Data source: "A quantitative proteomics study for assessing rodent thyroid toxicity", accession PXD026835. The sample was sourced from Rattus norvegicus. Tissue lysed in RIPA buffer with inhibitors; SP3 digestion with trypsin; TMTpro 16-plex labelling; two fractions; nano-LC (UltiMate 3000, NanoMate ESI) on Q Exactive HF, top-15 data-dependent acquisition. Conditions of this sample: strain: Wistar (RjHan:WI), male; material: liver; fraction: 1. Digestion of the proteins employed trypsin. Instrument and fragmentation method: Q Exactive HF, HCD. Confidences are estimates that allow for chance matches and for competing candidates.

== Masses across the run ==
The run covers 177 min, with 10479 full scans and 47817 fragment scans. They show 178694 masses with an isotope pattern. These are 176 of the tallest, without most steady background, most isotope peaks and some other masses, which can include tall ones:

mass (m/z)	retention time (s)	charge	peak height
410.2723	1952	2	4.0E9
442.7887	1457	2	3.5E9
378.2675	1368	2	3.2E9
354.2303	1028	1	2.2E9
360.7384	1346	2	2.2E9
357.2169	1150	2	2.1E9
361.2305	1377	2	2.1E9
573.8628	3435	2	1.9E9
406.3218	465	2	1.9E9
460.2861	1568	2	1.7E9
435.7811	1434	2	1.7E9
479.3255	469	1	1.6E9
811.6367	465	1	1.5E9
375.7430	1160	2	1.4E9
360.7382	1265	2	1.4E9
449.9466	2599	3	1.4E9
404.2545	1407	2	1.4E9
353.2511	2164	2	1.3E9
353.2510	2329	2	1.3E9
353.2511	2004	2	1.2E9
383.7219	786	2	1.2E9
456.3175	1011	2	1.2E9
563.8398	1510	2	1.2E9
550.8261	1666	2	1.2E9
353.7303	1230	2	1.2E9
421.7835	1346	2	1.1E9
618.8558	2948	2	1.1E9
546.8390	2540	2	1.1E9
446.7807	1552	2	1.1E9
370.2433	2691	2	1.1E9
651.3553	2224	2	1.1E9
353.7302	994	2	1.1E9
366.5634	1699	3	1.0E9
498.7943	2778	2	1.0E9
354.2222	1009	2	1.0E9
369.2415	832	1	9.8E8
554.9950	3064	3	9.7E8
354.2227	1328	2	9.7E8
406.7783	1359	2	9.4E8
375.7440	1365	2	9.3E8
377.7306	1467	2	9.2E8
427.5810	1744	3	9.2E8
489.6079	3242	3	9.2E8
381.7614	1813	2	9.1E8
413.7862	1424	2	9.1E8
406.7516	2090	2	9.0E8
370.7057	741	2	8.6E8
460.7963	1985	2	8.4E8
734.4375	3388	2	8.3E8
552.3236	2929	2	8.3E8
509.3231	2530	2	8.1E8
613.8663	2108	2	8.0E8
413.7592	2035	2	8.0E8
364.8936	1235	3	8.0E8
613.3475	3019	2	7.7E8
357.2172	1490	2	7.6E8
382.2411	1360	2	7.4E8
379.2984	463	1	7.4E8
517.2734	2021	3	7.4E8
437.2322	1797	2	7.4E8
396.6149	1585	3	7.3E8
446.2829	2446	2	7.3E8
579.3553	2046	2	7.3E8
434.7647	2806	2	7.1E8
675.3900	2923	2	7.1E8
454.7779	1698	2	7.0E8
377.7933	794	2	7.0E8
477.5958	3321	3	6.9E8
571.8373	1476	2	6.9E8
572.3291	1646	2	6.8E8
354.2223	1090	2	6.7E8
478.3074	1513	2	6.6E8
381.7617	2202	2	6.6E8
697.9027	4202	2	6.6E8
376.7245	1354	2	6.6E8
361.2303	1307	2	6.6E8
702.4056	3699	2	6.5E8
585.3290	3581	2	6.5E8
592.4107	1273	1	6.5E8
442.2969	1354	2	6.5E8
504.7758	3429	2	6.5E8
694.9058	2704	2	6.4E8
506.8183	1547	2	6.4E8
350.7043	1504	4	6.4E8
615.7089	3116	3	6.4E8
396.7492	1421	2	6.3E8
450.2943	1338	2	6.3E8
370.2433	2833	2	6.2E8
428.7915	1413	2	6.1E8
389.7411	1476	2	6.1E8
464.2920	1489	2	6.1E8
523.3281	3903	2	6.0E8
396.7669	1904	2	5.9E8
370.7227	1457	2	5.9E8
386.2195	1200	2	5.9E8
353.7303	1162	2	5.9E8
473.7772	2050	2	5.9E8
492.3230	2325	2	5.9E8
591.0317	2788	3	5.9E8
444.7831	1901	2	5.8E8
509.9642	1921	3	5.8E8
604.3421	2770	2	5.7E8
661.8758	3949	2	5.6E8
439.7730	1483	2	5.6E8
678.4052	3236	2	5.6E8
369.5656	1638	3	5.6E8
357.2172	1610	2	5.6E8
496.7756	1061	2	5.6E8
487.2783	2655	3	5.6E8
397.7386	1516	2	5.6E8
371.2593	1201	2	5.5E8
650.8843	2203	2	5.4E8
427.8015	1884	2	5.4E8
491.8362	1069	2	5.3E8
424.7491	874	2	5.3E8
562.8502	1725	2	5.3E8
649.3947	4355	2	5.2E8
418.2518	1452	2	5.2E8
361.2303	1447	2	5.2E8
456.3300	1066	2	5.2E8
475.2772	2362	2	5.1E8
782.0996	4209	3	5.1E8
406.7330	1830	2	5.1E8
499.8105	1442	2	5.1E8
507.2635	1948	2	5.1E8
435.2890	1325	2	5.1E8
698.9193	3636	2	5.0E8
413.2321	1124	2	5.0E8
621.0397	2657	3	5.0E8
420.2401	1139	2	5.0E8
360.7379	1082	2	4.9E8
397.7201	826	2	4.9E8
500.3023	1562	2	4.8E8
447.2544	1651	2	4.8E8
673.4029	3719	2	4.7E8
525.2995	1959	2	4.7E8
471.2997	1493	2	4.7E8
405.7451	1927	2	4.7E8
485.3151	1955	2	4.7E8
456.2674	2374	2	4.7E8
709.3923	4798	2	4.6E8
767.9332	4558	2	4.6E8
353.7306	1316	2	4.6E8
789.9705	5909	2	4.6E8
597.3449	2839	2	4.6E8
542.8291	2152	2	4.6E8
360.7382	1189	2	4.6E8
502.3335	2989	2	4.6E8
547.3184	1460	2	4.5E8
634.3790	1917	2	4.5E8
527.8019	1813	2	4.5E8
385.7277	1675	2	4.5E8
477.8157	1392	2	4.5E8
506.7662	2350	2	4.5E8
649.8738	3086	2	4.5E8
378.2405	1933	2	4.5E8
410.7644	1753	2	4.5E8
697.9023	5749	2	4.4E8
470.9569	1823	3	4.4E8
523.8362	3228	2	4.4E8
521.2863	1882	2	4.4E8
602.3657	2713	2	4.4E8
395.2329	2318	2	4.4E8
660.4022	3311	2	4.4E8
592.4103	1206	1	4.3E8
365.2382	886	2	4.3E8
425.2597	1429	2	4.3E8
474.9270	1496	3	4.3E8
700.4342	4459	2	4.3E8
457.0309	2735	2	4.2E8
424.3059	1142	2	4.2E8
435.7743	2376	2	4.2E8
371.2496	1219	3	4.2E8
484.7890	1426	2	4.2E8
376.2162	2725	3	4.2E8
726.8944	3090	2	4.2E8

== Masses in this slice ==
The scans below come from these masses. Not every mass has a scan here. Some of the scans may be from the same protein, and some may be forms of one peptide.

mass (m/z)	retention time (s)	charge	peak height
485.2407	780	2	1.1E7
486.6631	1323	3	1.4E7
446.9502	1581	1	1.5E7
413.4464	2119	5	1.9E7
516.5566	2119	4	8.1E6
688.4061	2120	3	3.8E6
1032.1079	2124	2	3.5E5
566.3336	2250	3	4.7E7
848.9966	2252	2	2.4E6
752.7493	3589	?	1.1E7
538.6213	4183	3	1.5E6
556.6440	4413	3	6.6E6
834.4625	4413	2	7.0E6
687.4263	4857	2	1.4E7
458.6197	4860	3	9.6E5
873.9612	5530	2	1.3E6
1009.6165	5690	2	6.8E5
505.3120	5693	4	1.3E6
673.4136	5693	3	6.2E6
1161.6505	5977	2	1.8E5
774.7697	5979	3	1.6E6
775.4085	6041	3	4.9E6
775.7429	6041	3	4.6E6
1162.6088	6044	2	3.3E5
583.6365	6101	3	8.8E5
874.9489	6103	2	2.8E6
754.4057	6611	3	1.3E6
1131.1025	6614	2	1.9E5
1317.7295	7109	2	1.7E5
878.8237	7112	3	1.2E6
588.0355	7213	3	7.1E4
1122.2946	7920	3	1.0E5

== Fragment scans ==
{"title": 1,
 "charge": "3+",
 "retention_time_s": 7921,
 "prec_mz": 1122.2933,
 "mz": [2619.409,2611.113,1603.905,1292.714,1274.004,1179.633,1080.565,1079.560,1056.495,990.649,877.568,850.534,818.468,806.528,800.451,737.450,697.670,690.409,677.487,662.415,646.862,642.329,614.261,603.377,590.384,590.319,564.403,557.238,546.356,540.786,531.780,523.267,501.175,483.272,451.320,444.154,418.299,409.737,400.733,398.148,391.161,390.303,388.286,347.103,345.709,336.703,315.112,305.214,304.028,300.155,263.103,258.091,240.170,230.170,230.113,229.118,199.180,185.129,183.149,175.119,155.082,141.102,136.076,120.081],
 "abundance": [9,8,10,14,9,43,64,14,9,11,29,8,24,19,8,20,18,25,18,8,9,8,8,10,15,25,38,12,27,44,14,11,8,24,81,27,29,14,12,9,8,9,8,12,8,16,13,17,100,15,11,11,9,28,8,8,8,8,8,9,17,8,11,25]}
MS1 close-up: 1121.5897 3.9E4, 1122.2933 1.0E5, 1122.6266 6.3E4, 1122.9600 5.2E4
Assigned peaks:
y1+ +K(tmtpro): 451.320
y2+ +L: 564.403
y3+ +L: 677.487
y4+ +E: 806.528
y5+ +A: 877.568
y6+ +L: 990.649
y12+: 1603.905
b1+ +(tmtpro)-L: 418.299
b2+ +Q: 546.356
b3+ +G: 603.377
b4+ +S: 690.409
b5+ +Q: 818.468
b7+ +FD: 1080.565
b8+ +V: 1179.633
b9+ +I: 1292.714
b5-H2O+: 800.451
a1+: 390.303
a4+: 662.415
GP internal: 155.082
LA internal: 185.129
PC(cam) internal: 258.091
FD internal: 263.103
LAD internal: 300.155
GPC(cam) internal: 315.112
C(cam)GE internal: 347.103
QFD internal: 391.161
PC(cam)GE internal: 444.154
PC(cam)GEL internal: 557.238
Imm-F: 120.081
cleaved tag: 305.214
First choice: (tmtpro)-LQGSQFDVILADAVGPC(cam)GELLAELLK(tmtpro)
Probability: 99%
Protein: UDP-glucuronosyltransferase 2B1 (Ugt2b1, P09875)

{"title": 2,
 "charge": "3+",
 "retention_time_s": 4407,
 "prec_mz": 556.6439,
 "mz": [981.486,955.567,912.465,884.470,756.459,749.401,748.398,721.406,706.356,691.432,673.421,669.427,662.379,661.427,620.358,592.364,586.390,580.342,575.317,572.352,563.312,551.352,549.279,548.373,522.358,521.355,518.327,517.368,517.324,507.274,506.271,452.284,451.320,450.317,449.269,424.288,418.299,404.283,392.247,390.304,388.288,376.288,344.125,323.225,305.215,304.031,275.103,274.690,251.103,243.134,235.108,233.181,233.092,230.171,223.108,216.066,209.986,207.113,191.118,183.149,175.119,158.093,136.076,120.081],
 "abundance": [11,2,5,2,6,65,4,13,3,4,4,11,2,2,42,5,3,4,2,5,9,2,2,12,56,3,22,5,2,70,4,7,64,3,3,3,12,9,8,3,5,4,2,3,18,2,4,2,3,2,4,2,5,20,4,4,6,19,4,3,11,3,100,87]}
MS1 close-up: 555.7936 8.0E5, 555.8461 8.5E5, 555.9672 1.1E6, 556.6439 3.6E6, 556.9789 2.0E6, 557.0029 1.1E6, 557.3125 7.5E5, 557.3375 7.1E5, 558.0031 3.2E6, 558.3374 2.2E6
Assigned peaks:
y1+ +K(tmtpro): 451.320
y2+ +A: 522.358
y3+ +F: 669.427
y4+ +S: 756.459
b1+ +(tmtpro)-S: 392.247
b2+ +D: 507.274
b3+ +L: 620.358
b4+ +E: 749.401
b5+ +Y: 912.465
b6-H2O+: 981.486
a3+: 592.364
a4+: 721.406
a5+: 884.470
SF-CO internal: 207.113
YS-CO internal: 223.108
YS-H2O internal: 233.092
SF internal: 235.108
LE internal: 243.134
YS internal: 251.103
Imm-F: 120.081
Imm-Y: 136.076
cleaved tag: 305.215
First choice: (tmtpro)-SDLEYSFAK(tmtpro)
Probability: 99%
Protein: UDP-glucuronosyltransferase 2B1 (Ugt2b1, P09875)

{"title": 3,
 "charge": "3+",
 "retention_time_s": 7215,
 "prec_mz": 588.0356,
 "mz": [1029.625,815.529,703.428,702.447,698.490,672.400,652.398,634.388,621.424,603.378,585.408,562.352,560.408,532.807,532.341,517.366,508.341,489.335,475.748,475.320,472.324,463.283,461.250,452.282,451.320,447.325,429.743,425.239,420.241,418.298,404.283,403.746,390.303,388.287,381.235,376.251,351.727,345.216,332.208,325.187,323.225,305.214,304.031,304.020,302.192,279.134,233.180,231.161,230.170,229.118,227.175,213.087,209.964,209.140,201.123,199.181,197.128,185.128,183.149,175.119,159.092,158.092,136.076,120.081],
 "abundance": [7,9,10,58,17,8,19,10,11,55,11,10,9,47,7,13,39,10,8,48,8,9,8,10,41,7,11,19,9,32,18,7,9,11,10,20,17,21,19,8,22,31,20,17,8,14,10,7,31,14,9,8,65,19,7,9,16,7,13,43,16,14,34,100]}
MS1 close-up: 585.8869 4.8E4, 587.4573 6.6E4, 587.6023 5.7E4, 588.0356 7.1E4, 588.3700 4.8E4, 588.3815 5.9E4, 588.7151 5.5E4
Assigned peaks:
y1+ +R: 175.119
y4+ +LLA: 472.324
y5+ +L: 585.408
y6+ +I: 698.490
b1++ +(tmtpro)-R: 231.161
b3++ +LD: 345.216
b6++ +FLD: 532.807
y1-NH3+: 158.092
b3-NH3+: 672.400
Imm-F: 120.081
cleaved tag: 305.214
First choice: (tmtpro)-RLDFLDILLLAR
Probability: 99%
Protein: Cytochrome P450 4A10 (Cyp4a10, P08516)
Probable co-eluting peptide: (tmtpro)-ALNVIVDLLGK(tmtpro), charge 3, m/z 588.38; its peaks: y1+ 451.320, b2+ 489.335, y2+ 508.341, b3+ 603.378, y3+ 621.424, b4+ 702.447, b5+ 815.529, b7+ 1029.625

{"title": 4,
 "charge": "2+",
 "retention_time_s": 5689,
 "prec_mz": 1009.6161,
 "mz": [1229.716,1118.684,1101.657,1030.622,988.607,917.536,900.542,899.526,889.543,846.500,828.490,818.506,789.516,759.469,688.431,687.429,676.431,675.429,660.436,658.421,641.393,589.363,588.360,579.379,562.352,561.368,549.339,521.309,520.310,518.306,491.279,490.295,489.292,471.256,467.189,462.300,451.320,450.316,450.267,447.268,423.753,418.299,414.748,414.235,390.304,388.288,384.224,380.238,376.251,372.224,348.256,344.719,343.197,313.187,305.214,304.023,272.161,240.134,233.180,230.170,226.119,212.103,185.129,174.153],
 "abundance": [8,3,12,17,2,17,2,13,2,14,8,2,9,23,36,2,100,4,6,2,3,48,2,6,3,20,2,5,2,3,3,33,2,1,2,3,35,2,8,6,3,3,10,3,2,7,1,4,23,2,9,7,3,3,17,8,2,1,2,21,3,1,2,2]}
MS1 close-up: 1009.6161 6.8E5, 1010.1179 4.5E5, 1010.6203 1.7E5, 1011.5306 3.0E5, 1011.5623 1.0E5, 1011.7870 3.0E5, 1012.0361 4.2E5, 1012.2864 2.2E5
Assigned peaks:
y1+ +K(tmtpro): 451.320
y2+ +Q: 579.379
y3+ +P: 676.431
y4+ +I: 789.516
y6+ +AQ: 988.607
b1+ +(tmtpro)-A: 376.251
b2+ +N: 490.295
b3+ +V: 589.363
b4+ +V: 688.431
b5+ +A: 759.469
b6+ +S: 846.500
b7+ +A: 917.536
b8+ +L: 1030.622
b9+ +A: 1101.657
b10+ +Q: 1229.716
y2-NH3+: 562.352
y3-H2O+: 658.421
y5-NH3+: 900.542
b6-H2O+: 828.490
b7-H2O+: 899.526
a1+: 348.256
a2+: 462.300
a3+: 561.368
a4+: 660.436
a6+: 818.506
a7+: 889.543
AL internal: 185.129
PQ internal: 226.119
SAL internal: 272.161
NVV internal: 313.187
ASAL internal: 343.197
NVVA internal: 384.224
cleaved tag: 305.214
First choice: (tmtpro)-ANVVASALAQIPQK(tmtpro)
Probability: 99%
Protein: UDP-glucuronosyltransferase 2B1 (Ugt2b1, P09875)

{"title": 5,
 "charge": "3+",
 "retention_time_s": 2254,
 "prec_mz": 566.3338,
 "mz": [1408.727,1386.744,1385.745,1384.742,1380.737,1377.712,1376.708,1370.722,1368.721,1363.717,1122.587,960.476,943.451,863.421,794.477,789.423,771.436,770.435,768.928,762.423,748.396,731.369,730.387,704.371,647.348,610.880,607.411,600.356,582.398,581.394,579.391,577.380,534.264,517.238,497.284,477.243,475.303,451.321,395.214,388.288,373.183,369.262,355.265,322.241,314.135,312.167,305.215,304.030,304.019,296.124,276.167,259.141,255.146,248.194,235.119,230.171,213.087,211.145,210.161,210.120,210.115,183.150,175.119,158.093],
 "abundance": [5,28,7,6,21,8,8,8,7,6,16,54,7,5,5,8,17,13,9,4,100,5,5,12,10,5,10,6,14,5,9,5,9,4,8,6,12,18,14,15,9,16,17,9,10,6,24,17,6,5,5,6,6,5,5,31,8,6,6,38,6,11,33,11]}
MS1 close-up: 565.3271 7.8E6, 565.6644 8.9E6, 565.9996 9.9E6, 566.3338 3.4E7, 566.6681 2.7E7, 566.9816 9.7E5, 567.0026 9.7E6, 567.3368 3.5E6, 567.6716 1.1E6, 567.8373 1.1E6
Assigned peaks:
y1+ +R: 175.119
y2+ +T: 276.167
y4+ +SN: 477.243
y5+ +G: 534.264
y6+ +L: 647.348
y7+ +T: 748.396
y8+ +D: 863.421
y9+ +P: 960.476
b1++ +(tmtpro)-K(tmtpro): 369.262
b3++ +PD: 475.303
b6++ +TLG: 610.880
y1-NH3+: 158.093
y2-NH3+: 259.141
y3-NH3+: 373.183
y5-NH3+: 517.238
y7-H2O+: 730.387
y7-NH3+: 731.369
y9-NH3+: 943.451
PDT-H2O internal: 296.124
PDT internal: 314.135
cleaved tag: 305.215
First choice: (tmtpro)-K(tmtpro)PDTLGSNTR
Probability: 99%
Protein: UDP-glucuronosyltransferase 2B1 (Ugt2b1, P09875)

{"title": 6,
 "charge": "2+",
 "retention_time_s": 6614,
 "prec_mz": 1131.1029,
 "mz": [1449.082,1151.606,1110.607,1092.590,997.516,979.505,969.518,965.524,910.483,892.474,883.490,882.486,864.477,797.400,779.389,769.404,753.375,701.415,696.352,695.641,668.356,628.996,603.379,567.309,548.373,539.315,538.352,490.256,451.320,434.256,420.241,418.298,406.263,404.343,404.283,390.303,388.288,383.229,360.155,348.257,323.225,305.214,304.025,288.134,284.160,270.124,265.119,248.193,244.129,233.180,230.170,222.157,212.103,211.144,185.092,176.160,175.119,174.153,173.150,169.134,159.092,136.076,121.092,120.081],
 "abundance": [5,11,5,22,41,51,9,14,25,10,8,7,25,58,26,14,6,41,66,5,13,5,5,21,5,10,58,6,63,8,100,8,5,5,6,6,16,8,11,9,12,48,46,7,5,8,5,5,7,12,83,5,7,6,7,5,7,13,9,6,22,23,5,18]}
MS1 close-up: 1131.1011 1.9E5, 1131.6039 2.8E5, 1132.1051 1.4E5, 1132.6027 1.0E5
Assigned peaks:
y1+ +K(tmtpro): 451.320
y2+ +S: 538.352
y3+ +Y: 701.415
y4+ +Y: 864.477
y5+ +T: 965.524
y6+ +W: 1151.606
b1+ +(tmtpro)-D: 420.241
b2+ +F: 567.309
b3+ +E: 696.352
b4+ +T: 797.400
b5+ +L: 910.483
b6+ +S: 997.516
b7+ +I: 1110.607
b4-H2O+: 779.389
b5-H2O+: 892.474
b6-H2O+: 979.505
b7-H2O+: 1092.590
a2+: 539.315
a3+: 668.356
a4+: 769.404
a5+: 882.486
a6+: 969.518
TY internal: 265.119
WT-H2O internal: 270.124
WT internal: 288.134
Imm-F: 120.081
Imm-Y: 136.076
Imm-W: 159.092
cleaved tag: 305.214
First choice: (tmtpro)-DFETLSIWTYYSK(tmtpro)
Probability: 99%
Protein: UDP-glucuronosyltransferase 2B1 (Ugt2b1, P09875)

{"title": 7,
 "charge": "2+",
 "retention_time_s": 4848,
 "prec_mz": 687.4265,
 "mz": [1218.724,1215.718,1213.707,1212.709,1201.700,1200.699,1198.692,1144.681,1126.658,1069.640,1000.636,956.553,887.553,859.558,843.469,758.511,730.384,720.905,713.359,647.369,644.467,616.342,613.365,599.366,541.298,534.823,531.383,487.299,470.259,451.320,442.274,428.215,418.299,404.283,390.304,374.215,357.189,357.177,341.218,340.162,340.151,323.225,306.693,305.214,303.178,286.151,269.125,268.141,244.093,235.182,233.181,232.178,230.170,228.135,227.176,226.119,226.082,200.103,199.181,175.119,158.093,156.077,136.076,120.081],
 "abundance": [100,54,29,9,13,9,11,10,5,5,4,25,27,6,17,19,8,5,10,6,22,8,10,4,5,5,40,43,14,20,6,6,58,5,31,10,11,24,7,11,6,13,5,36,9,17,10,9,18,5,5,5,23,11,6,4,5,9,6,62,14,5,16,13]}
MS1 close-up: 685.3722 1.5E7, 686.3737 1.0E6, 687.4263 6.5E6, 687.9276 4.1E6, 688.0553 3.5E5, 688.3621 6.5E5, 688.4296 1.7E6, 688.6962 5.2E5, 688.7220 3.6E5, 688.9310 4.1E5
Assigned peaks:
y1+ +R: 175.119
y2+ +Q: 303.178
y3+ +A: 374.215
y4+ +L: 487.299
y5+ +E: 616.342
y6+ +N: 730.384
y7+ +L: 843.469
y8+ +I: 956.553
b1+ +(tmtpro)-I: 418.299
b2+ +I: 531.383
b3+ +L: 644.467
b4+ +N: 758.511
b5+ +E: 887.553
b6+ +L: 1000.636
y1-NH3+: 158.093
y2-NH3+: 286.151
y3-NH3+: 357.189
y6-NH3+: 713.359
a1+: 390.304
a5+: 859.558
IL-CO internal: 199.181
AQ internal: 200.103
NE-H2O internal: 226.082
IL internal: 227.176
LN internal: 228.135
NE internal: 244.093
ILN internal: 341.218
LNE internal: 357.177
NELA internal: 428.215
ILNE internal: 470.259
cleaved tag: 305.214
First choice: (tmtpro)-IILNELAQR
Probability: 99%
Protein: UDP-glucuronosyltransferase 2B1 (Ugt2b1, P09875)

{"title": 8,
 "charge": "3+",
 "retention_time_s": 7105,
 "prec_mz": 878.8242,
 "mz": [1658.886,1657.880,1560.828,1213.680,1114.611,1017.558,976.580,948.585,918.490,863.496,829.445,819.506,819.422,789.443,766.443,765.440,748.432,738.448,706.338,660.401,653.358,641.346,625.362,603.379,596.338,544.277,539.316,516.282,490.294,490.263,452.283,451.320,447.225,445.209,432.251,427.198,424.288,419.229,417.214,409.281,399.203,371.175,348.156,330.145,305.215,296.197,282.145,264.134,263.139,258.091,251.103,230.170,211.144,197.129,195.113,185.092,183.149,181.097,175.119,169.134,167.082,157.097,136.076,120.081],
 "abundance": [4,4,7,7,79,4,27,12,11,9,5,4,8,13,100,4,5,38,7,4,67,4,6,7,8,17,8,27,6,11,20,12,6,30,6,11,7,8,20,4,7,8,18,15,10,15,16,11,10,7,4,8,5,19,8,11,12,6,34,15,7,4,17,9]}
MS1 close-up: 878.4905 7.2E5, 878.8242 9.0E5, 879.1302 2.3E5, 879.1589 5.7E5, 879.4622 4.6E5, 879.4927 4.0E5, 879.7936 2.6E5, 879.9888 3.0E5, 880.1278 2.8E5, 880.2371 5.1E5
Assigned peaks:
y1+ +R: 175.119
y4+ +LSD: 490.263
y6+ +SE: 706.338
y7+ +L: 819.422
y8+ +V: 918.490
y9+ +V: 1017.558
y10+ +P: 1114.611
y11+ +V: 1213.680
y14+ +PSY: 1560.828
y15+ +P: 1657.880
y15++: 829.445
b1+ +(tmtpro)-F: 452.283
b2+ +S: 539.316
b3+ +G: 596.338
b4+ +G: 653.358
b5+ +L: 766.443
b6+ +P: 863.496
b7+ +L: 976.580
b5-H2O+: 748.432
a1+: 424.288
a4+: 625.362
a5+: 738.448
a7+: 948.585
PS-CO internal: 157.097
PS-H2O internal: 167.082
VP-CO internal: 169.134
LP-CO internal: 183.149
PS internal: 185.092
PP internal: 195.113
VP internal: 197.129
LP internal: 211.144
SY internal: 251.103
YV internal: 263.139
PPS-H2O internal: 264.134
PPS internal: 282.145
VPV internal: 296.197
PSY-H2O internal: 330.145
PSY internal: 348.156
PVVL internal: 409.281
PPSY internal: 445.209
PSYV internal: 447.225
PPSYV internal: 544.277
Imm-F: 120.081
Imm-Y: 136.076
cleaved tag: 305.215
y15+ M+1: 1658.886
First choice: (tmtpro)-FSGGLPLPPSYVPVVLSELSDR isolated at M+1
Probability: 99%
Protein: UDP-glucuronosyltransferase 2B1 (Ugt2b1, P09875)

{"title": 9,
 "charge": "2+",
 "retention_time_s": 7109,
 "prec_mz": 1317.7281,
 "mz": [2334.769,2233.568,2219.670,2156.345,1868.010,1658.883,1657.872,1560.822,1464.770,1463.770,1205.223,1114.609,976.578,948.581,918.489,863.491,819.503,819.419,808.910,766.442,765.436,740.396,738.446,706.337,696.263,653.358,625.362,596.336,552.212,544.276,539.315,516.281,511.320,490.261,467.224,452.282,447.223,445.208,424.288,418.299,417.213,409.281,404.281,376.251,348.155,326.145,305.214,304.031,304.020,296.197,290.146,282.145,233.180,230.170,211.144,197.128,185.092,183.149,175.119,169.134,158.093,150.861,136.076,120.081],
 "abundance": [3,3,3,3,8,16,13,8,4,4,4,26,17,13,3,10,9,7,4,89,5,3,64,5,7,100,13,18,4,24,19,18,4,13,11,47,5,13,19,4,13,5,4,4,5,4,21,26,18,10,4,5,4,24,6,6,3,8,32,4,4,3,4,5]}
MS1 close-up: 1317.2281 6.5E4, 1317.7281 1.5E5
Assigned peaks:
y1+ +R: 175.119
y2+ +D: 290.146
y4+ +LS: 490.261
y6+ +SE: 706.337
y7+ +L: 819.419
y8+ +V: 918.489
y10+ +PV: 1114.609
y13+ +SYV: 1463.770
y14+ +P: 1560.822
y15+ +P: 1657.872
y17+ +PL: 1868.010
b1+ +(tmtpro)-F: 452.282
b2+ +S: 539.315
b3+ +G: 596.336
b4+ +G: 653.358
b5+ +L: 766.442
b6+ +P: 863.491
b7+ +L: 976.578
y1-NH3+: 158.093
a1+: 424.288
a2+: 511.320
a4+: 625.362
a5+: 738.446
a7+: 948.581
VP-CO internal: 169.134
LP-CO internal: 183.149
PS internal: 185.092
VP internal: 197.128
LP internal: 211.144
PPS internal: 282.145
VPV internal: 296.197
PSY internal: 348.155
PVVL internal: 409.281
PPSY internal: 445.208
PSYV internal: 447.223
PPSYV internal: 544.276
Imm-F: 120.081
Imm-Y: 136.076
cleaved tag: 305.214
y13+ M+1: 1464.770
y15+ M+1: 1658.883
First choice: (tmtpro)-FSGGLPLPPSYVPVVLSELSDR isolated at M+1
Probability: 99%
Protein: UDP-glucuronosyltransferase 2B1 (Ugt2b1, P09875)

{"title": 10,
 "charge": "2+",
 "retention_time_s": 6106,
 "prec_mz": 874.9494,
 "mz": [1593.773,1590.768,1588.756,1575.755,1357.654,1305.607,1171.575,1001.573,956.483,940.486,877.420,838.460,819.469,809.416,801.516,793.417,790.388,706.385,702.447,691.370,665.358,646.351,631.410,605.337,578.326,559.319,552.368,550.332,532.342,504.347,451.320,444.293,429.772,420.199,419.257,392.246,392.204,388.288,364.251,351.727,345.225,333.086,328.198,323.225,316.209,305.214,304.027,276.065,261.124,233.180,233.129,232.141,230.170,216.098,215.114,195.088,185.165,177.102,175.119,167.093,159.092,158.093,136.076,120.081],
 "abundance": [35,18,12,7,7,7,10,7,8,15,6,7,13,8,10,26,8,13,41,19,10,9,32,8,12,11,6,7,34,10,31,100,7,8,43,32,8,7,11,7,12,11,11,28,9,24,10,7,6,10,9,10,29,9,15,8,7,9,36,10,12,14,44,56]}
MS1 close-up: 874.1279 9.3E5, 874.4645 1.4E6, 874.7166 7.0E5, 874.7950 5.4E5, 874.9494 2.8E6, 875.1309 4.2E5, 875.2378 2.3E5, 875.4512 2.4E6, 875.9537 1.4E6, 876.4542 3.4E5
Assigned peaks:
y1+ +R: 175.119
y2+ +G: 232.141
y3+ +L: 345.225
y4+ +V: 444.293
y5+ +D: 559.319
y6+ +S: 646.351
y7+ +Y: 809.416
y8+ +F: 956.483
y10+ +SQ: 1171.575
y11+ +W: 1357.654
b1+ +(tmtpro)-S: 392.246
b2+ +W: 578.326
b3+ +S: 665.358
b4+ +Q: 793.417
b5+ +F: 940.486
b8+ +YSD: 1305.607
y1-NH3+: 158.093
y2-NH3+: 215.114
y3-NH3+: 328.198
a1+: 364.251
a2+: 550.332
SQ internal: 216.098
Imm-F: 120.081
Imm-Y: 136.076
Imm-W: 159.092
cleaved tag: 305.214
First choice: (tmtpro)-SWSQFYSDVLGR
Probability: 99%
Protein: UDP-glucuronosyltransferase 2B1 (Ugt2b1, P09875)

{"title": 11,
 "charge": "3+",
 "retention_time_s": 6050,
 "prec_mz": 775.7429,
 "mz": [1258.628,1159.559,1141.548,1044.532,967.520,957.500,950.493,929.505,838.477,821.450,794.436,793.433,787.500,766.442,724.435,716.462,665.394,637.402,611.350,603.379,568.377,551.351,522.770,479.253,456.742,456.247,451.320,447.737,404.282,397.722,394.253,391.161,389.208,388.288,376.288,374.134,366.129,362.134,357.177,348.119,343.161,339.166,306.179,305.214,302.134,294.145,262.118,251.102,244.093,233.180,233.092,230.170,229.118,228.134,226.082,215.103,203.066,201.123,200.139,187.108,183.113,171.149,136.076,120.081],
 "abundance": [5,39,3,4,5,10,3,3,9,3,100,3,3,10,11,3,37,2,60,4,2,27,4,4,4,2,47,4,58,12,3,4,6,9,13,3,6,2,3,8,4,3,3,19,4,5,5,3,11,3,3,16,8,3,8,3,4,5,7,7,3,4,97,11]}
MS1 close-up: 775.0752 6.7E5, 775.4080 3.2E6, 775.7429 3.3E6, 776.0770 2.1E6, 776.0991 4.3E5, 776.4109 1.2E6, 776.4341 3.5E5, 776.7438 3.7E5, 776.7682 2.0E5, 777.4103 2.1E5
Assigned peaks:
y1+ +K(tmtpro): 451.320
y2+ +C(cam): 611.350
y2++: 306.179
y3+ +L: 724.435
y4+ +N: 838.477
y5+ +E: 967.520
b1+ +(tmtpro)-V: 404.282
b2+ +F: 551.351
b3+ +N: 665.394
b4+ +E: 794.436
b5+ +Y: 957.500
b6+ +S: 1044.532
b7+ +D: 1159.559
b8+ +V: 1258.628
y4-NH3+: 821.450
y5-NH3+: 950.493
b7-H2O+: 1141.548
a1+: 376.288
a3+: 637.402
a4+: 766.442
a5+: 929.505
DV-CO internal: 187.108
NL-CO internal: 200.139
VE-CO internal: 201.123
SD internal: 203.066
DV internal: 215.103
NE-H2O internal: 226.082
NL internal: 228.134
VE internal: 229.118
YS-H2O internal: 233.092
NE internal: 244.093
YS internal: 251.102
FN internal: 262.118
SDV internal: 302.134
ENL-H2O internal: 339.166
VEN internal: 343.161
YSD-H2O internal: 348.119
ENL internal: 357.177
YSD internal: 366.129
FNE internal: 391.161
VENL internal: 456.247
Imm-F: 120.081
Imm-Y: 136.076
cleaved tag: 305.214
First choice: (tmtpro)-VFNEYSDVVENLC(cam)K(tmtpro) isolated at M+1
Probability: 99%
Protein: UDP-glucuronosyltransferase 2B1 (Ugt2b1, P09875)

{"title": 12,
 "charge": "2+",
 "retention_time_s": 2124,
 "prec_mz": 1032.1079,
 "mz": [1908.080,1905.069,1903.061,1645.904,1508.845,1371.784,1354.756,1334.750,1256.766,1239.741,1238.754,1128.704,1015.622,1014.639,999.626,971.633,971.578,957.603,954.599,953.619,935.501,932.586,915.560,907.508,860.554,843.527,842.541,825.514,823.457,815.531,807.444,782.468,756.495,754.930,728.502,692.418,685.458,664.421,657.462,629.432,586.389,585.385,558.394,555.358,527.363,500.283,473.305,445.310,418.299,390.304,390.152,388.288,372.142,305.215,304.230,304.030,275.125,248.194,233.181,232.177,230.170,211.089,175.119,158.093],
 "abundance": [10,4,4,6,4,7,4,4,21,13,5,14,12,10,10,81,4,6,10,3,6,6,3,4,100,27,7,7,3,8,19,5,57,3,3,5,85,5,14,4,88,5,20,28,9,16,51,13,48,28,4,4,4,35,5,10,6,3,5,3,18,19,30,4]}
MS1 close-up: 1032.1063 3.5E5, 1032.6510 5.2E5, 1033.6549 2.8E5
Assigned peaks:
y1+ +R: 175.119
y4+ +PLD: 500.283
y5+ +K(tmtpro): 932.586
y7+ +PV: 1128.704
y8+ +Q: 1256.766
y9+ +D: 1371.784
y10+ +H: 1508.845
y10++: 754.930
y11+ +H: 1645.904
y11++: 823.457
b1+ +(tmtpro)-I: 418.299
b2+ +H: 555.358
b3+ +H: 692.418
b4+ +D: 807.444
b5+ +Q: 935.501
b8++ +PVK(tmtpro): 782.468
y1-NH3+: 158.093
y5-NH3+: 915.560
y8-H2O+: 1238.754
y8-NH3+: 1239.741
y9-NH3+: 1354.756
a1+: 390.304
a2+: 527.363
a3+: 664.421
a5+: 907.508
HHD internal: 390.152
PVK(tmtpro) internal: 629.432
PVK(tmtpro)PLD internal: 954.599
cleaved tag: 305.215
First choice: (tmtpro)-IHHDQPVK(tmtpro)PLDR
Probability: 99%
Protein: UDP-glucuronosyltransferase 2B1 (Ugt2b1, P09875) (or a close relative)

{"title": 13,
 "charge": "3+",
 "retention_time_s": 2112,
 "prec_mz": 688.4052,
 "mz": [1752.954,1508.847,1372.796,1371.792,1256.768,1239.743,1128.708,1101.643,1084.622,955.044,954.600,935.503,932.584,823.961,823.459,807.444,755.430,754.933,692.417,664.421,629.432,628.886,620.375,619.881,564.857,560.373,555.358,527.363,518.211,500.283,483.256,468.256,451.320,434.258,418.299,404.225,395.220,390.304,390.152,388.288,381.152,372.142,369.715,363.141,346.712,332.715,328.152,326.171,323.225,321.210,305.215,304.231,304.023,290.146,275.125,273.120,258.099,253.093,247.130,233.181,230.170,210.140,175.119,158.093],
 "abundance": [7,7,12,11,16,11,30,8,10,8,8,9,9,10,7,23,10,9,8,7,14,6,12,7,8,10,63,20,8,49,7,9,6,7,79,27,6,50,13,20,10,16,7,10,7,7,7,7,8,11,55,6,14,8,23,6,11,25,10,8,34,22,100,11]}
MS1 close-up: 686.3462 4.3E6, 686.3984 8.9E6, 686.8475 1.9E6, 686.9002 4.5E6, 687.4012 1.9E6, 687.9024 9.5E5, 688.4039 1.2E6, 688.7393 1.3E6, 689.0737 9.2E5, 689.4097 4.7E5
Same neutral mass as scan 12, at another charge and at about the same time. The peaks in common include scan 12's y4+, y5+, y7+, y8+, y9+, y10+, y10++ and y11++.
Assigned peaks:
y1+ +R: 175.119
y2+ +D: 290.146
y4+ +PL: 500.283
y5+ +K(tmtpro): 932.584
y7+ +PV: 1128.708
y7++: 564.857
y8+ +Q: 1256.768
y8++: 628.886
y9+ +D: 1371.792
y10+ +H: 1508.847
y10++: 754.933
y11++ +H: 823.459
b1+ +(tmtpro)-I: 418.299
b2+ +H: 555.358
b3+ +H: 692.417
b3++: 346.712
b4+ +D: 807.444
b4++: 404.225
b5+ +Q: 935.503
b5++: 468.256
y1-NH3+: 158.093
y2-NH3+: 273.120
y4-NH3+: 483.256
y8-NH3+: 1239.743
y8-H2O++: 619.881
y8-NH3++: 620.375
b4-H2O++: 395.220
a1+: 390.304
a2+: 527.363
a3+: 664.421
HH-CO internal: 247.130
HD internal: 253.093
HH internal: 275.125
PLD internal: 326.171
HDQ internal: 381.152
HHD internal: 390.152
HHDQ internal: 518.211
PVK(tmtpro) internal: 629.432
PVK(tmtpro)PLD internal: 954.600
cleaved tag: 305.215
y10++ M+1: 755.430
y11++ M+1: 823.961
y9+ M+1: 1372.796
First choice: (tmtpro)-IHHDQPVK(tmtpro)PLDR
Probability: 99%
Protein: UDP-glucuronosyltransferase 2B1 (Ugt2b1, P09875) (or a close relative)

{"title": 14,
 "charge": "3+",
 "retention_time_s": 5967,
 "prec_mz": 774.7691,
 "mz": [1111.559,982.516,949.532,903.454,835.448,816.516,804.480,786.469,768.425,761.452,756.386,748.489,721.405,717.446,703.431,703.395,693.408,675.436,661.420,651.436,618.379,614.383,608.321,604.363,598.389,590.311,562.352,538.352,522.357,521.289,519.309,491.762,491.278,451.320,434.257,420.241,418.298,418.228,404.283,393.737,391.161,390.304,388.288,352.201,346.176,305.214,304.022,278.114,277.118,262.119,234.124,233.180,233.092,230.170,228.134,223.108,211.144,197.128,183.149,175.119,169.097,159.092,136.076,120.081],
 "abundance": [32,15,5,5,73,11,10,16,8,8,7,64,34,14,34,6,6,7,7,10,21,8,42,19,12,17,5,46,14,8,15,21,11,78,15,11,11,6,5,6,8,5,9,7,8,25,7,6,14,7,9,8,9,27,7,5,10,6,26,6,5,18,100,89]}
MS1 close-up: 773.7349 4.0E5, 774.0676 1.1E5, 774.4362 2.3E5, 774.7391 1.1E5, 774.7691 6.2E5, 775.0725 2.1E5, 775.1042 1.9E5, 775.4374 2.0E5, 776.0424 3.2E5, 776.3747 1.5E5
Assigned peaks:
y1+ +K(tmtpro): 451.320
y2+ +S: 538.352
y3+ +L: 651.436
y4+ +P: 748.489
b1+ +(tmtpro)-E: 434.257
b2+ +S: 521.289
b3+ +S: 608.321
b4+ +I: 721.405
b5+ +N: 835.448
b6+ +F: 982.516
b7+ +E: 1111.559
b3-H2O+: 590.311
b4-H2O+: 703.395
a4+: 693.408
prec-H2O+++: 768.425
PL-CO internal: 183.149
VP internal: 197.128
PL internal: 211.144
IN internal: 228.134
NF-CO internal: 234.124
NF internal: 262.119
FE internal: 277.118
NFE internal: 391.161
Imm-F: 120.081
Imm-Y: 136.076
cleaved tag: 305.214
First choice: (tmtpro)-ESSINFEIYSVPLSK(tmtpro) isolated at M+1
Probability: 99%
Protein: UDP-glucuronosyltransferase 2B1 (Ugt2b1, P09875)

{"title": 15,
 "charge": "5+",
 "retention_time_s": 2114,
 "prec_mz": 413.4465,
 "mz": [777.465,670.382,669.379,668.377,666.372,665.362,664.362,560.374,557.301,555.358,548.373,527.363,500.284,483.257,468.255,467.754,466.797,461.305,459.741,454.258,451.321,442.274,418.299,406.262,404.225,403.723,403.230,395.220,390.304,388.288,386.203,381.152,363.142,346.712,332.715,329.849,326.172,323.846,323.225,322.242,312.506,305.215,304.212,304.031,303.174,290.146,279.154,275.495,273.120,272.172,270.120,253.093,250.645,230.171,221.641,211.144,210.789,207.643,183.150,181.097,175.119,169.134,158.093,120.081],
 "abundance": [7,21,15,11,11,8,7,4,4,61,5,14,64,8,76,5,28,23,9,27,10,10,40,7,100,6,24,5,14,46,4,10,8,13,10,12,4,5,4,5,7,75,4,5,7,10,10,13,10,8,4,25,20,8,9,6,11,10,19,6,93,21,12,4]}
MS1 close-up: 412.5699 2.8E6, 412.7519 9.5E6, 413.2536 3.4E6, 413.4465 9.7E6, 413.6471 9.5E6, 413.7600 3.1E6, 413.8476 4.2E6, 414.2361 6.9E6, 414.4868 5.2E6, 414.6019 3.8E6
The same neutral mass as scan 13, at another charge and at about the same time. Shared peaks include scan 13's b1+, b2+, b3++, b4++, b5++, y1+, y2+ and y4+.
Assigned peaks:
y1+ +R: 175.119
y2+ +D: 290.146
y3+ +L: 403.230
y4+ +P: 500.284
y4++: 250.645
y5++ +K(tmtpro): 466.797
b1+ +(tmtpro)-I: 418.299
b2+ +H: 555.358
b3++ +H: 346.712
b4++ +D: 404.225
b5++ +Q: 468.255
b5+++: 312.506
y1-NH3+: 158.093
y2-NH3+: 273.120
y3-NH3+: 386.203
y4-NH3+: 483.257
b4-H2O++: 395.220
b5-NH3++: 459.741
a1+: 390.304
a2+: 527.363
PL-CO internal: 183.150
PL internal: 211.144
HD internal: 253.093
PLD internal: 326.172
HDQ internal: 381.152
cleaved tag: 305.215
First choice: (tmtpro)-IHHDQPVK(tmtpro)PLDR
Probability: 99%
Protein: UDP-glucuronosyltransferase 2B1 (Ugt2b1, P09875) (or a close relative)

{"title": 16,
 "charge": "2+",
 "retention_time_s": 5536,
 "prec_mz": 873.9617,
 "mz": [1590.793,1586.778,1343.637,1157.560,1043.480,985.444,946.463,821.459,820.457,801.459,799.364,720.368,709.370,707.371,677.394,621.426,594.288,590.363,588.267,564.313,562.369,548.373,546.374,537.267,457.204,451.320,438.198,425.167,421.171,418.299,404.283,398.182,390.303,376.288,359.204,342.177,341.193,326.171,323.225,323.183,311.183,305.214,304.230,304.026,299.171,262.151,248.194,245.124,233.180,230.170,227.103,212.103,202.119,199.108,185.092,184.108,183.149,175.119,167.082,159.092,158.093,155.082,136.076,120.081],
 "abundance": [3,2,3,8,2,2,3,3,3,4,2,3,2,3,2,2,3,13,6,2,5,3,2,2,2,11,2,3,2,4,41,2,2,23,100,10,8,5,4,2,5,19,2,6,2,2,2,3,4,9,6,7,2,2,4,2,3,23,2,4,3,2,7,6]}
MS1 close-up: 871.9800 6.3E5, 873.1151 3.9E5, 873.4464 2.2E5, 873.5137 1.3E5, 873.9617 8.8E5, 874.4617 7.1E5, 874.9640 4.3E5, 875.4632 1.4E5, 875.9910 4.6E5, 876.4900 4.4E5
Assigned peaks:
y1+ +R: 175.119
y2+ +S: 262.151
y3+ +P: 359.204
y6+ +VFD: 720.368
y8+ +PE: 946.463
y10+ +PN: 1157.560
y11+ +W: 1343.637
b1+ +(tmtpro)-V: 404.283
b2+ +W: 590.363
b4+ +PN: 801.459
y1-NH3+: 158.093
y2-NH3+: 245.124
y3-H2O+: 341.193
y3-NH3+: 342.177
y4-NH3+: 457.204
y9-NH3+: 1043.480
a1+: 376.288
a2+: 562.369
PS-H2O internal: 167.082
PN-CO internal: 184.108
PS internal: 185.092
PE-CO internal: 199.108
PN internal: 212.103
PE internal: 227.103
PEV internal: 326.171
WPN internal: 398.182
PNPE internal: 438.198
PNPEV internal: 537.267
PEVFD internal: 588.267
Imm-F: 120.081
Imm-W: 159.092
cleaved tag: 305.214
First choice: (tmtpro)-VWPNPEVFDPSR
Probability: 99%
Protein: Cytochrome P450 4A10 (Cyp4a10, P08516)

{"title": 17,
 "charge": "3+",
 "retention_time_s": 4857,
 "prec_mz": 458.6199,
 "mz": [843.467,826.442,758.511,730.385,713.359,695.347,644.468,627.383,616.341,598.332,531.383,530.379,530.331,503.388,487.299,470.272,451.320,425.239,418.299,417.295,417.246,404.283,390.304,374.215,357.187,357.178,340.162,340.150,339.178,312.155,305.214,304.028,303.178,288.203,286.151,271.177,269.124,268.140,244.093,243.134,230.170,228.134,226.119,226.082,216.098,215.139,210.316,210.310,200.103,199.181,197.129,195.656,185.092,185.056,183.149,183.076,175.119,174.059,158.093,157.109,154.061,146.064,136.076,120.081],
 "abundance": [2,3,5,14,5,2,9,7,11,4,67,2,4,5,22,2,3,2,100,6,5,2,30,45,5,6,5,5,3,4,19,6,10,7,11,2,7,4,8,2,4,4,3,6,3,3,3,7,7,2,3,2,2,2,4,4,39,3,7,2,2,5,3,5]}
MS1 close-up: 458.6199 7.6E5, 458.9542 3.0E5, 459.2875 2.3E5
The same neutral mass as scan 7, in a different charge state and at about the same time. Recurring here: that scan's b4+, y1+, y2+, y3+, y4+, y5+, y6+ and y7+.
Assigned peaks:
y1+ +R: 175.119
y2+ +Q: 303.178
y3+ +A: 374.215
y4+ +L: 487.299
y5+ +E: 616.341
y6+ +N: 730.385
y7+ +L: 843.467
b1+ +(tmtpro)-I: 418.299
b2+ +I: 531.383
b3+ +L: 644.468
b4+ +N: 758.511
y1-H2O+: 157.109
y1-NH3+: 158.093
y2-NH3+: 286.151
y3-NH3+: 357.187
y4-NH3+: 470.272
y5-H2O+: 598.332
y6-NH3+: 713.359
y7-NH3+: 826.442
a1+: 390.304
a2+: 503.388
AQ internal: 200.103
EL-CO internal: 215.139
NE-CO internal: 216.098
NE-H2O internal: 226.082
LN internal: 228.134
EL internal: 243.134
NE internal: 244.093
LNE internal: 357.178
cleaved tag: 305.214
First choice: (tmtpro)-IILNELAQR
Probability: 99%
Protein: UDP-glucuronosyltransferase 2B1 (Ugt2b1, P09875)

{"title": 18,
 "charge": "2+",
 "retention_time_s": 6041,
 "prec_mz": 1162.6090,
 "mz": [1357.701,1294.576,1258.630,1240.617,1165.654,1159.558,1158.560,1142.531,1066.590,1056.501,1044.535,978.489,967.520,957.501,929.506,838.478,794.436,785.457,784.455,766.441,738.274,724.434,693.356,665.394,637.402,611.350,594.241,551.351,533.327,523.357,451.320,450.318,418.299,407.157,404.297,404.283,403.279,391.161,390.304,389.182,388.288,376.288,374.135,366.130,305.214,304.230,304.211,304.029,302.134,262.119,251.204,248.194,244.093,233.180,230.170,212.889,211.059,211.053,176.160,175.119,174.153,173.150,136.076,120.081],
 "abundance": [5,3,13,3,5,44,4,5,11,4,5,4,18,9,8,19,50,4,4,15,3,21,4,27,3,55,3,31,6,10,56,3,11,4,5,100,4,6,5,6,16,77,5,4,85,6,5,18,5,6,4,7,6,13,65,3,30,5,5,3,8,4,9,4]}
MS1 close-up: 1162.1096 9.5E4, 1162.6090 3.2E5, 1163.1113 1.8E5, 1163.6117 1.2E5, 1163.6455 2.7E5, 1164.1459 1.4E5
Assigned peaks:
y1+ +K(tmtpro): 451.320
y2+ +C(cam): 611.350
y3+ +L: 724.434
y4+ +N: 838.478
y5+ +E: 967.520
y6+ +V: 1066.590
y7+ +V: 1165.654
b1+ +(tmtpro)-V: 404.283
b2+ +F: 551.351
b3+ +N: 665.394
b4+ +E: 794.436
b5+ +Y: 957.501
b6+ +S: 1044.535
b7+ +D: 1159.558
b8+ +V: 1258.630
b9+ +V: 1357.701
b7-NH3+: 1142.531
b8-H2O+: 1240.617
a1+: 376.288
a2+: 523.357
a3+: 637.402
a4+: 766.441
a5+: 929.506
NE internal: 244.093
FN internal: 262.119
SDV internal: 302.134
YSD internal: 366.130
FNE internal: 391.161
NEY internal: 407.157
Imm-F: 120.081
Imm-Y: 136.076
cleaved tag: 305.214
First choice: (tmtpro)-VFNEYSDVVENLC(cam)K(tmtpro)
Probability: 99%
Protein: UDP-glucuronosyltransferase 2B1 (Ugt2b1, P09875)

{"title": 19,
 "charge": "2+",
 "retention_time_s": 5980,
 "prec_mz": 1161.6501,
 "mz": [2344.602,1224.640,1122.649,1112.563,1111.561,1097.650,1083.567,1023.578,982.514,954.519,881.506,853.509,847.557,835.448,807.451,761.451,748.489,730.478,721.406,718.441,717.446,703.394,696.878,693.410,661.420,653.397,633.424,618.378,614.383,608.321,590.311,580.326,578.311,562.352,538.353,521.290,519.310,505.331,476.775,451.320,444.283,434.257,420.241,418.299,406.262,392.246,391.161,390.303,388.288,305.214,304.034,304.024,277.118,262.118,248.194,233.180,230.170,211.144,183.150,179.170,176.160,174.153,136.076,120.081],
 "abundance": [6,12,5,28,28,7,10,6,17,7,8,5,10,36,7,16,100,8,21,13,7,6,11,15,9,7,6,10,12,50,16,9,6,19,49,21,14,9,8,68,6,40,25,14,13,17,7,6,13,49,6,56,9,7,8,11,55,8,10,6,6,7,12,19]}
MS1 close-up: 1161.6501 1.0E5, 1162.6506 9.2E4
Assigned peaks:
y1+ +K(tmtpro): 451.320
y2+ +S: 538.353
y4+ +PL: 748.489
y5+ +V: 847.557
y7+ +YS: 1097.650
b1+ +(tmtpro)-E: 434.257
b2+ +S: 521.290
b3+ +S: 608.321
b4+ +I: 721.406
b5+ +N: 835.448
b6+ +F: 982.514
b7+ +E: 1111.561
b8+ +I: 1224.640
y3-H2O+: 633.424
y4-H2O+: 730.478
b3-H2O+: 590.311
b4-H2O+: 703.394
a1+: 406.262
a3+: 580.326
a4+: 693.410
a5+: 807.451
a6+: 954.519
a7+: 1083.567
PL-CO internal: 183.150
PL internal: 211.144
NF internal: 262.118
FE internal: 277.118
NFE internal: 391.161
Imm-F: 120.081
Imm-Y: 136.076
cleaved tag: 305.214
b7+ M+1: 1112.563
First choice: (tmtpro)-ESSINFEIYSVPLSK(tmtpro) isolated at M+1
Probability: 99%
Protein: UDP-glucuronosyltransferase 2B1 (Ugt2b1, P09875)

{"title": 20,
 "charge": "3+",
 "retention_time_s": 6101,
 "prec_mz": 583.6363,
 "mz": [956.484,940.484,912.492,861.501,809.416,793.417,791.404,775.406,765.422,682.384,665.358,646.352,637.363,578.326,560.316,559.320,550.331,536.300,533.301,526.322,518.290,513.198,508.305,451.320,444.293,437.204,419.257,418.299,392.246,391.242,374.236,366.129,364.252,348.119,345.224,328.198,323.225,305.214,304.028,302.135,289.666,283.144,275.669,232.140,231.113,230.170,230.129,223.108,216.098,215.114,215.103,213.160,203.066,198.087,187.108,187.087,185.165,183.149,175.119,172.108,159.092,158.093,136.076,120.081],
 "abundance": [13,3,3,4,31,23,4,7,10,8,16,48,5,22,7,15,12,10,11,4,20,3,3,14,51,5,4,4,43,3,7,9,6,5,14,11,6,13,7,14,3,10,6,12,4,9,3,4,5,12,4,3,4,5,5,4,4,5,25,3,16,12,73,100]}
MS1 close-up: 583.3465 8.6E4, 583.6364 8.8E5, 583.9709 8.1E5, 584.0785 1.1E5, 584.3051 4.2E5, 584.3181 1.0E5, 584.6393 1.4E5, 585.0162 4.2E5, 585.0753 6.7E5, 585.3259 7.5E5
The same neutral mass as scan 10, at another charge and at about the same time. Shared peaks include scan 10's y1+, y2+, y3+, y4+, y5+, y6+, y7+ and y8+.
Assigned peaks:
y1+ +R: 175.119
y2+ +G: 232.140
y3+ +L: 345.224
y4+ +V: 444.293
y5+ +D: 559.320
y6+ +S: 646.352
y7+ +Y: 809.416
y8+ +F: 956.484
b1+ +(tmtpro)-S: 392.246
b2+ +W: 578.326
b3+ +S: 665.358
b4+ +Q: 793.417
b5+ +F: 940.484
y1-NH3+: 158.093
y2-NH3+: 215.114
y3-NH3+: 328.198
y7-H2O+: 791.404
b2-H2O+: 560.316
b4-H2O+: 775.406
a1+: 364.252
a2+: 550.331
a3+: 637.363
a4+: 765.422
a5+: 912.492
VL-CO internal: 185.165
DV-CO internal: 187.108
SQ-H2O internal: 198.087
SD internal: 203.066
VL internal: 213.160
DV internal: 215.103
SQ internal: 216.098
SDV internal: 302.135
YSD-H2O internal: 348.119
YSD internal: 366.129
FYSD internal: 513.198
Imm-F: 120.081
Imm-Y: 136.076
Imm-W: 159.092
cleaved tag: 305.214
First choice: (tmtpro)-SWSQFYSDVLGR
Probability: 99%
Protein: UDP-glucuronosyltransferase 2B1 (Ugt2b1, P09875)

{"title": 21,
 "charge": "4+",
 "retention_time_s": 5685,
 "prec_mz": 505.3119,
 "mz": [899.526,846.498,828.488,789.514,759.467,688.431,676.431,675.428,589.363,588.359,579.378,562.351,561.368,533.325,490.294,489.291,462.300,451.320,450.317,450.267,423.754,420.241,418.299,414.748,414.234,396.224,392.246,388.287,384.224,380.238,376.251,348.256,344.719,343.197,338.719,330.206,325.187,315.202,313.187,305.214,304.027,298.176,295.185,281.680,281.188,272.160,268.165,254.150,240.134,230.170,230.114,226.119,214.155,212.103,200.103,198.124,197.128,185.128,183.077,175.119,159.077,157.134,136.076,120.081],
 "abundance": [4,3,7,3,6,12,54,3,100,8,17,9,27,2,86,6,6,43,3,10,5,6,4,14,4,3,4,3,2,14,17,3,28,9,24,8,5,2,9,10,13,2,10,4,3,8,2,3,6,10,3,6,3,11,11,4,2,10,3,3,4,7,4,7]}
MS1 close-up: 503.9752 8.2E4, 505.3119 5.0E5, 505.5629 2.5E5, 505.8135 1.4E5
Same neutral mass as scan 4, in a different charge state and at about the same time. Shared peaks include that scan's b3+, b4+, b5+, b6+, y1+, y2+, y3+ and y4+.
Assigned peaks:
y1+ +K(tmtpro): 451.320
y2+ +Q: 579.378
y3+ +P: 676.431
y3++: 338.719
y4+ +I: 789.514
b1+ +(tmtpro)-A: 376.251
b2+ +N: 490.294
b3+ +V: 589.363
b4+ +V: 688.431
b5+ +A: 759.467
b6+ +S: 846.498
y2-NH3+: 562.351
y2-NH3++: 281.680
y3-NH3++: 330.206
b6-H2O+: 828.488
b7-H2O+: 899.526
a1+: 348.256
a2+: 462.300
a3+: 561.368
AL-CO internal: 157.134
AS internal: 159.077
AL internal: 185.128
PQ-CO internal: 198.124
AQ internal: 200.103
ASA-H2O internal: 212.103
PQ internal: 226.119
ASA internal: 230.114
SAL-H2O internal: 254.150
SAL internal: 272.160
NVV internal: 313.187
ASAL internal: 343.197
NVVA internal: 384.224
cleaved tag: 305.214
First choice: (tmtpro)-ANVVASALAQIPQK(tmtpro)
Probability: 99%
Protein: UDP-glucuronosyltransferase 2B1 (Ugt2b1, P09875)

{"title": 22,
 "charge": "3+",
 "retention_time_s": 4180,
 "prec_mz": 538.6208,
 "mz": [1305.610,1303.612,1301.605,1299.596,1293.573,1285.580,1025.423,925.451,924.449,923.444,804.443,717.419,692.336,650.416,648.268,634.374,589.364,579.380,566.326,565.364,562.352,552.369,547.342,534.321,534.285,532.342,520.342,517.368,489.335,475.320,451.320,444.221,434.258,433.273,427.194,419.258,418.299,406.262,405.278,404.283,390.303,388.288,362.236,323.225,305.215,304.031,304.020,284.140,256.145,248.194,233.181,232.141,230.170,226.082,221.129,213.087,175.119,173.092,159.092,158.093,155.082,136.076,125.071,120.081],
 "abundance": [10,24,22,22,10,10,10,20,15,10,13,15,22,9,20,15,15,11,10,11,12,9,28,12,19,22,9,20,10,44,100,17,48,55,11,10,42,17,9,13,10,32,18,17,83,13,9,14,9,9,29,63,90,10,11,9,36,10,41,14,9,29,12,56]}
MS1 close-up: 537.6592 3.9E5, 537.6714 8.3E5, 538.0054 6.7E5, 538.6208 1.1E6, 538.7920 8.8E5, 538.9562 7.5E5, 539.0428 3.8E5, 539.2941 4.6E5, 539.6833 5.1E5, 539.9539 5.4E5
Assigned peaks:
y1+ +R: 175.119
y2+ +G: 232.141
y4+ +PD: 444.221
y6+ +TF: 692.336
b1+ +(tmtpro)-E: 434.258
b2+ +L: 547.342
b3+ +S: 634.374
y1-NH3+: 158.093
y4-NH3+: 427.194
b5-H2O+: 804.443
a1+: 406.262
Imm-F: 120.081
cleaved tag: 305.215
First choice: (tmtpro)-ELSTSVTFPDGR isolated at M+1
Probability: 99%
Protein: Cytochrome P450 4A10 (Cyp4a10, P08516)

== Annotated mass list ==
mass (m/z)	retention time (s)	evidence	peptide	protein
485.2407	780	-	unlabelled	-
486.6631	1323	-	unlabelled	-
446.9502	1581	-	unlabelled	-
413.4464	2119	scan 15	(tmtpro)-IHHDQPVK(tmtpro)PLDR	Ugt2b1 (or a close relative)
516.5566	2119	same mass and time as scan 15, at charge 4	(tmtpro)-IHHDQPVK(tmtpro)PLDR	Ugt2b1 (or a close relative)
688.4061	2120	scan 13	(tmtpro)-IHHDQPVK(tmtpro)PLDR	Ugt2b1 (or a close relative)
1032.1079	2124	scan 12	(tmtpro)-IHHDQPVK(tmtpro)PLDR	Ugt2b1 (or a close relative)
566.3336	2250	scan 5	(tmtpro)-K(tmtpro)PDTLGSNTR	Ugt2b1
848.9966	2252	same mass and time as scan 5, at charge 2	(tmtpro)-K(tmtpro)PDTLGSNTR	Ugt2b1
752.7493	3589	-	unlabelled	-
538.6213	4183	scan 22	(tmtpro)-ELSTSVTFPDGR isolated at M+1	Cyp4a10
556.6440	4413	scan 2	(tmtpro)-SDLEYSFAK(tmtpro)	Ugt2b1
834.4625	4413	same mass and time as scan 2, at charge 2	(tmtpro)-SDLEYSFAK(tmtpro)	Ugt2b1
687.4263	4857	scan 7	(tmtpro)-IILNELAQR	Ugt2b1
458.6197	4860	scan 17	(tmtpro)-IILNELAQR	Ugt2b1
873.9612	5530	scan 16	(tmtpro)-VWPNPEVFDPSR	Cyp4a10
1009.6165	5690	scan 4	(tmtpro)-ANVVASALAQIPQK(tmtpro)	Ugt2b1
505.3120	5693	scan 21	(tmtpro)-ANVVASALAQIPQK(tmtpro)	Ugt2b1
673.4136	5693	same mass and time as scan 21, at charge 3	(tmtpro)-ANVVASALAQIPQK(tmtpro)	Ugt2b1
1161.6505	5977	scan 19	(tmtpro)-ESSINFEIYSVPLSK(tmtpro) isolated at M+1	Ugt2b1
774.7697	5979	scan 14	(tmtpro)-ESSINFEIYSVPLSK(tmtpro) isolated at M+1	Ugt2b1
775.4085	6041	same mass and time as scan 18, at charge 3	(tmtpro)-VFNEYSDVVENLC(cam)K(tmtpro)	Ugt2b1
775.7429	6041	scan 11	(tmtpro)-VFNEYSDVVENLC(cam)K(tmtpro) isolated at M+1	Ugt2b1
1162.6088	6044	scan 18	(tmtpro)-VFNEYSDVVENLC(cam)K(tmtpro)	Ugt2b1
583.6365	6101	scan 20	(tmtpro)-SWSQFYSDVLGR	Ugt2b1
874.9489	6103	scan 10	(tmtpro)-SWSQFYSDVLGR	Ugt2b1
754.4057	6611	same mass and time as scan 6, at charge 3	(tmtpro)-DFETLSIWTYYSK(tmtpro)	Ugt2b1
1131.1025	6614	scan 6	(tmtpro)-DFETLSIWTYYSK(tmtpro)	Ugt2b1
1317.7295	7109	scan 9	(tmtpro)-FSGGLPLPPSYVPVVLSELSDR isolated at M+1	Ugt2b1
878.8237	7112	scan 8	(tmtpro)-FSGGLPLPPSYVPVVLSELSDR isolated at M+1	Ugt2b1
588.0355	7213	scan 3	(tmtpro)-RLDFLDILLLAR	Cyp4a10
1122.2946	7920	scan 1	(tmtpro)-LQGSQFDVILADAVGPC(cam)GELLAELLK(tmtpro)	Ugt2b1

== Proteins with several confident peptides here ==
- Scans 1, 2, 4, 5, 6, 7, 8, 9, 10, 11, 12, 13, 14, 15, 17, 18, 19, 20 and 21: 11 peptides of UDP-glucuronosyltransferase 2B1 (Ugt2b1, P09875). These scans cover residues 41-49, 69-92, 100-112, 116-129, 141-166, 184-205, 232-243, 322-335, 344-353 and 449-460 of its 529 residues. 1 of the peptides could also come from a close relative.
- Scans 3, 16 and 22: 3 peptides of Cytochrome P450 4A10 (Cyp4a10, P08516). These scans cover residues 287-298, 391-402 and 423-434 of its 509 residues.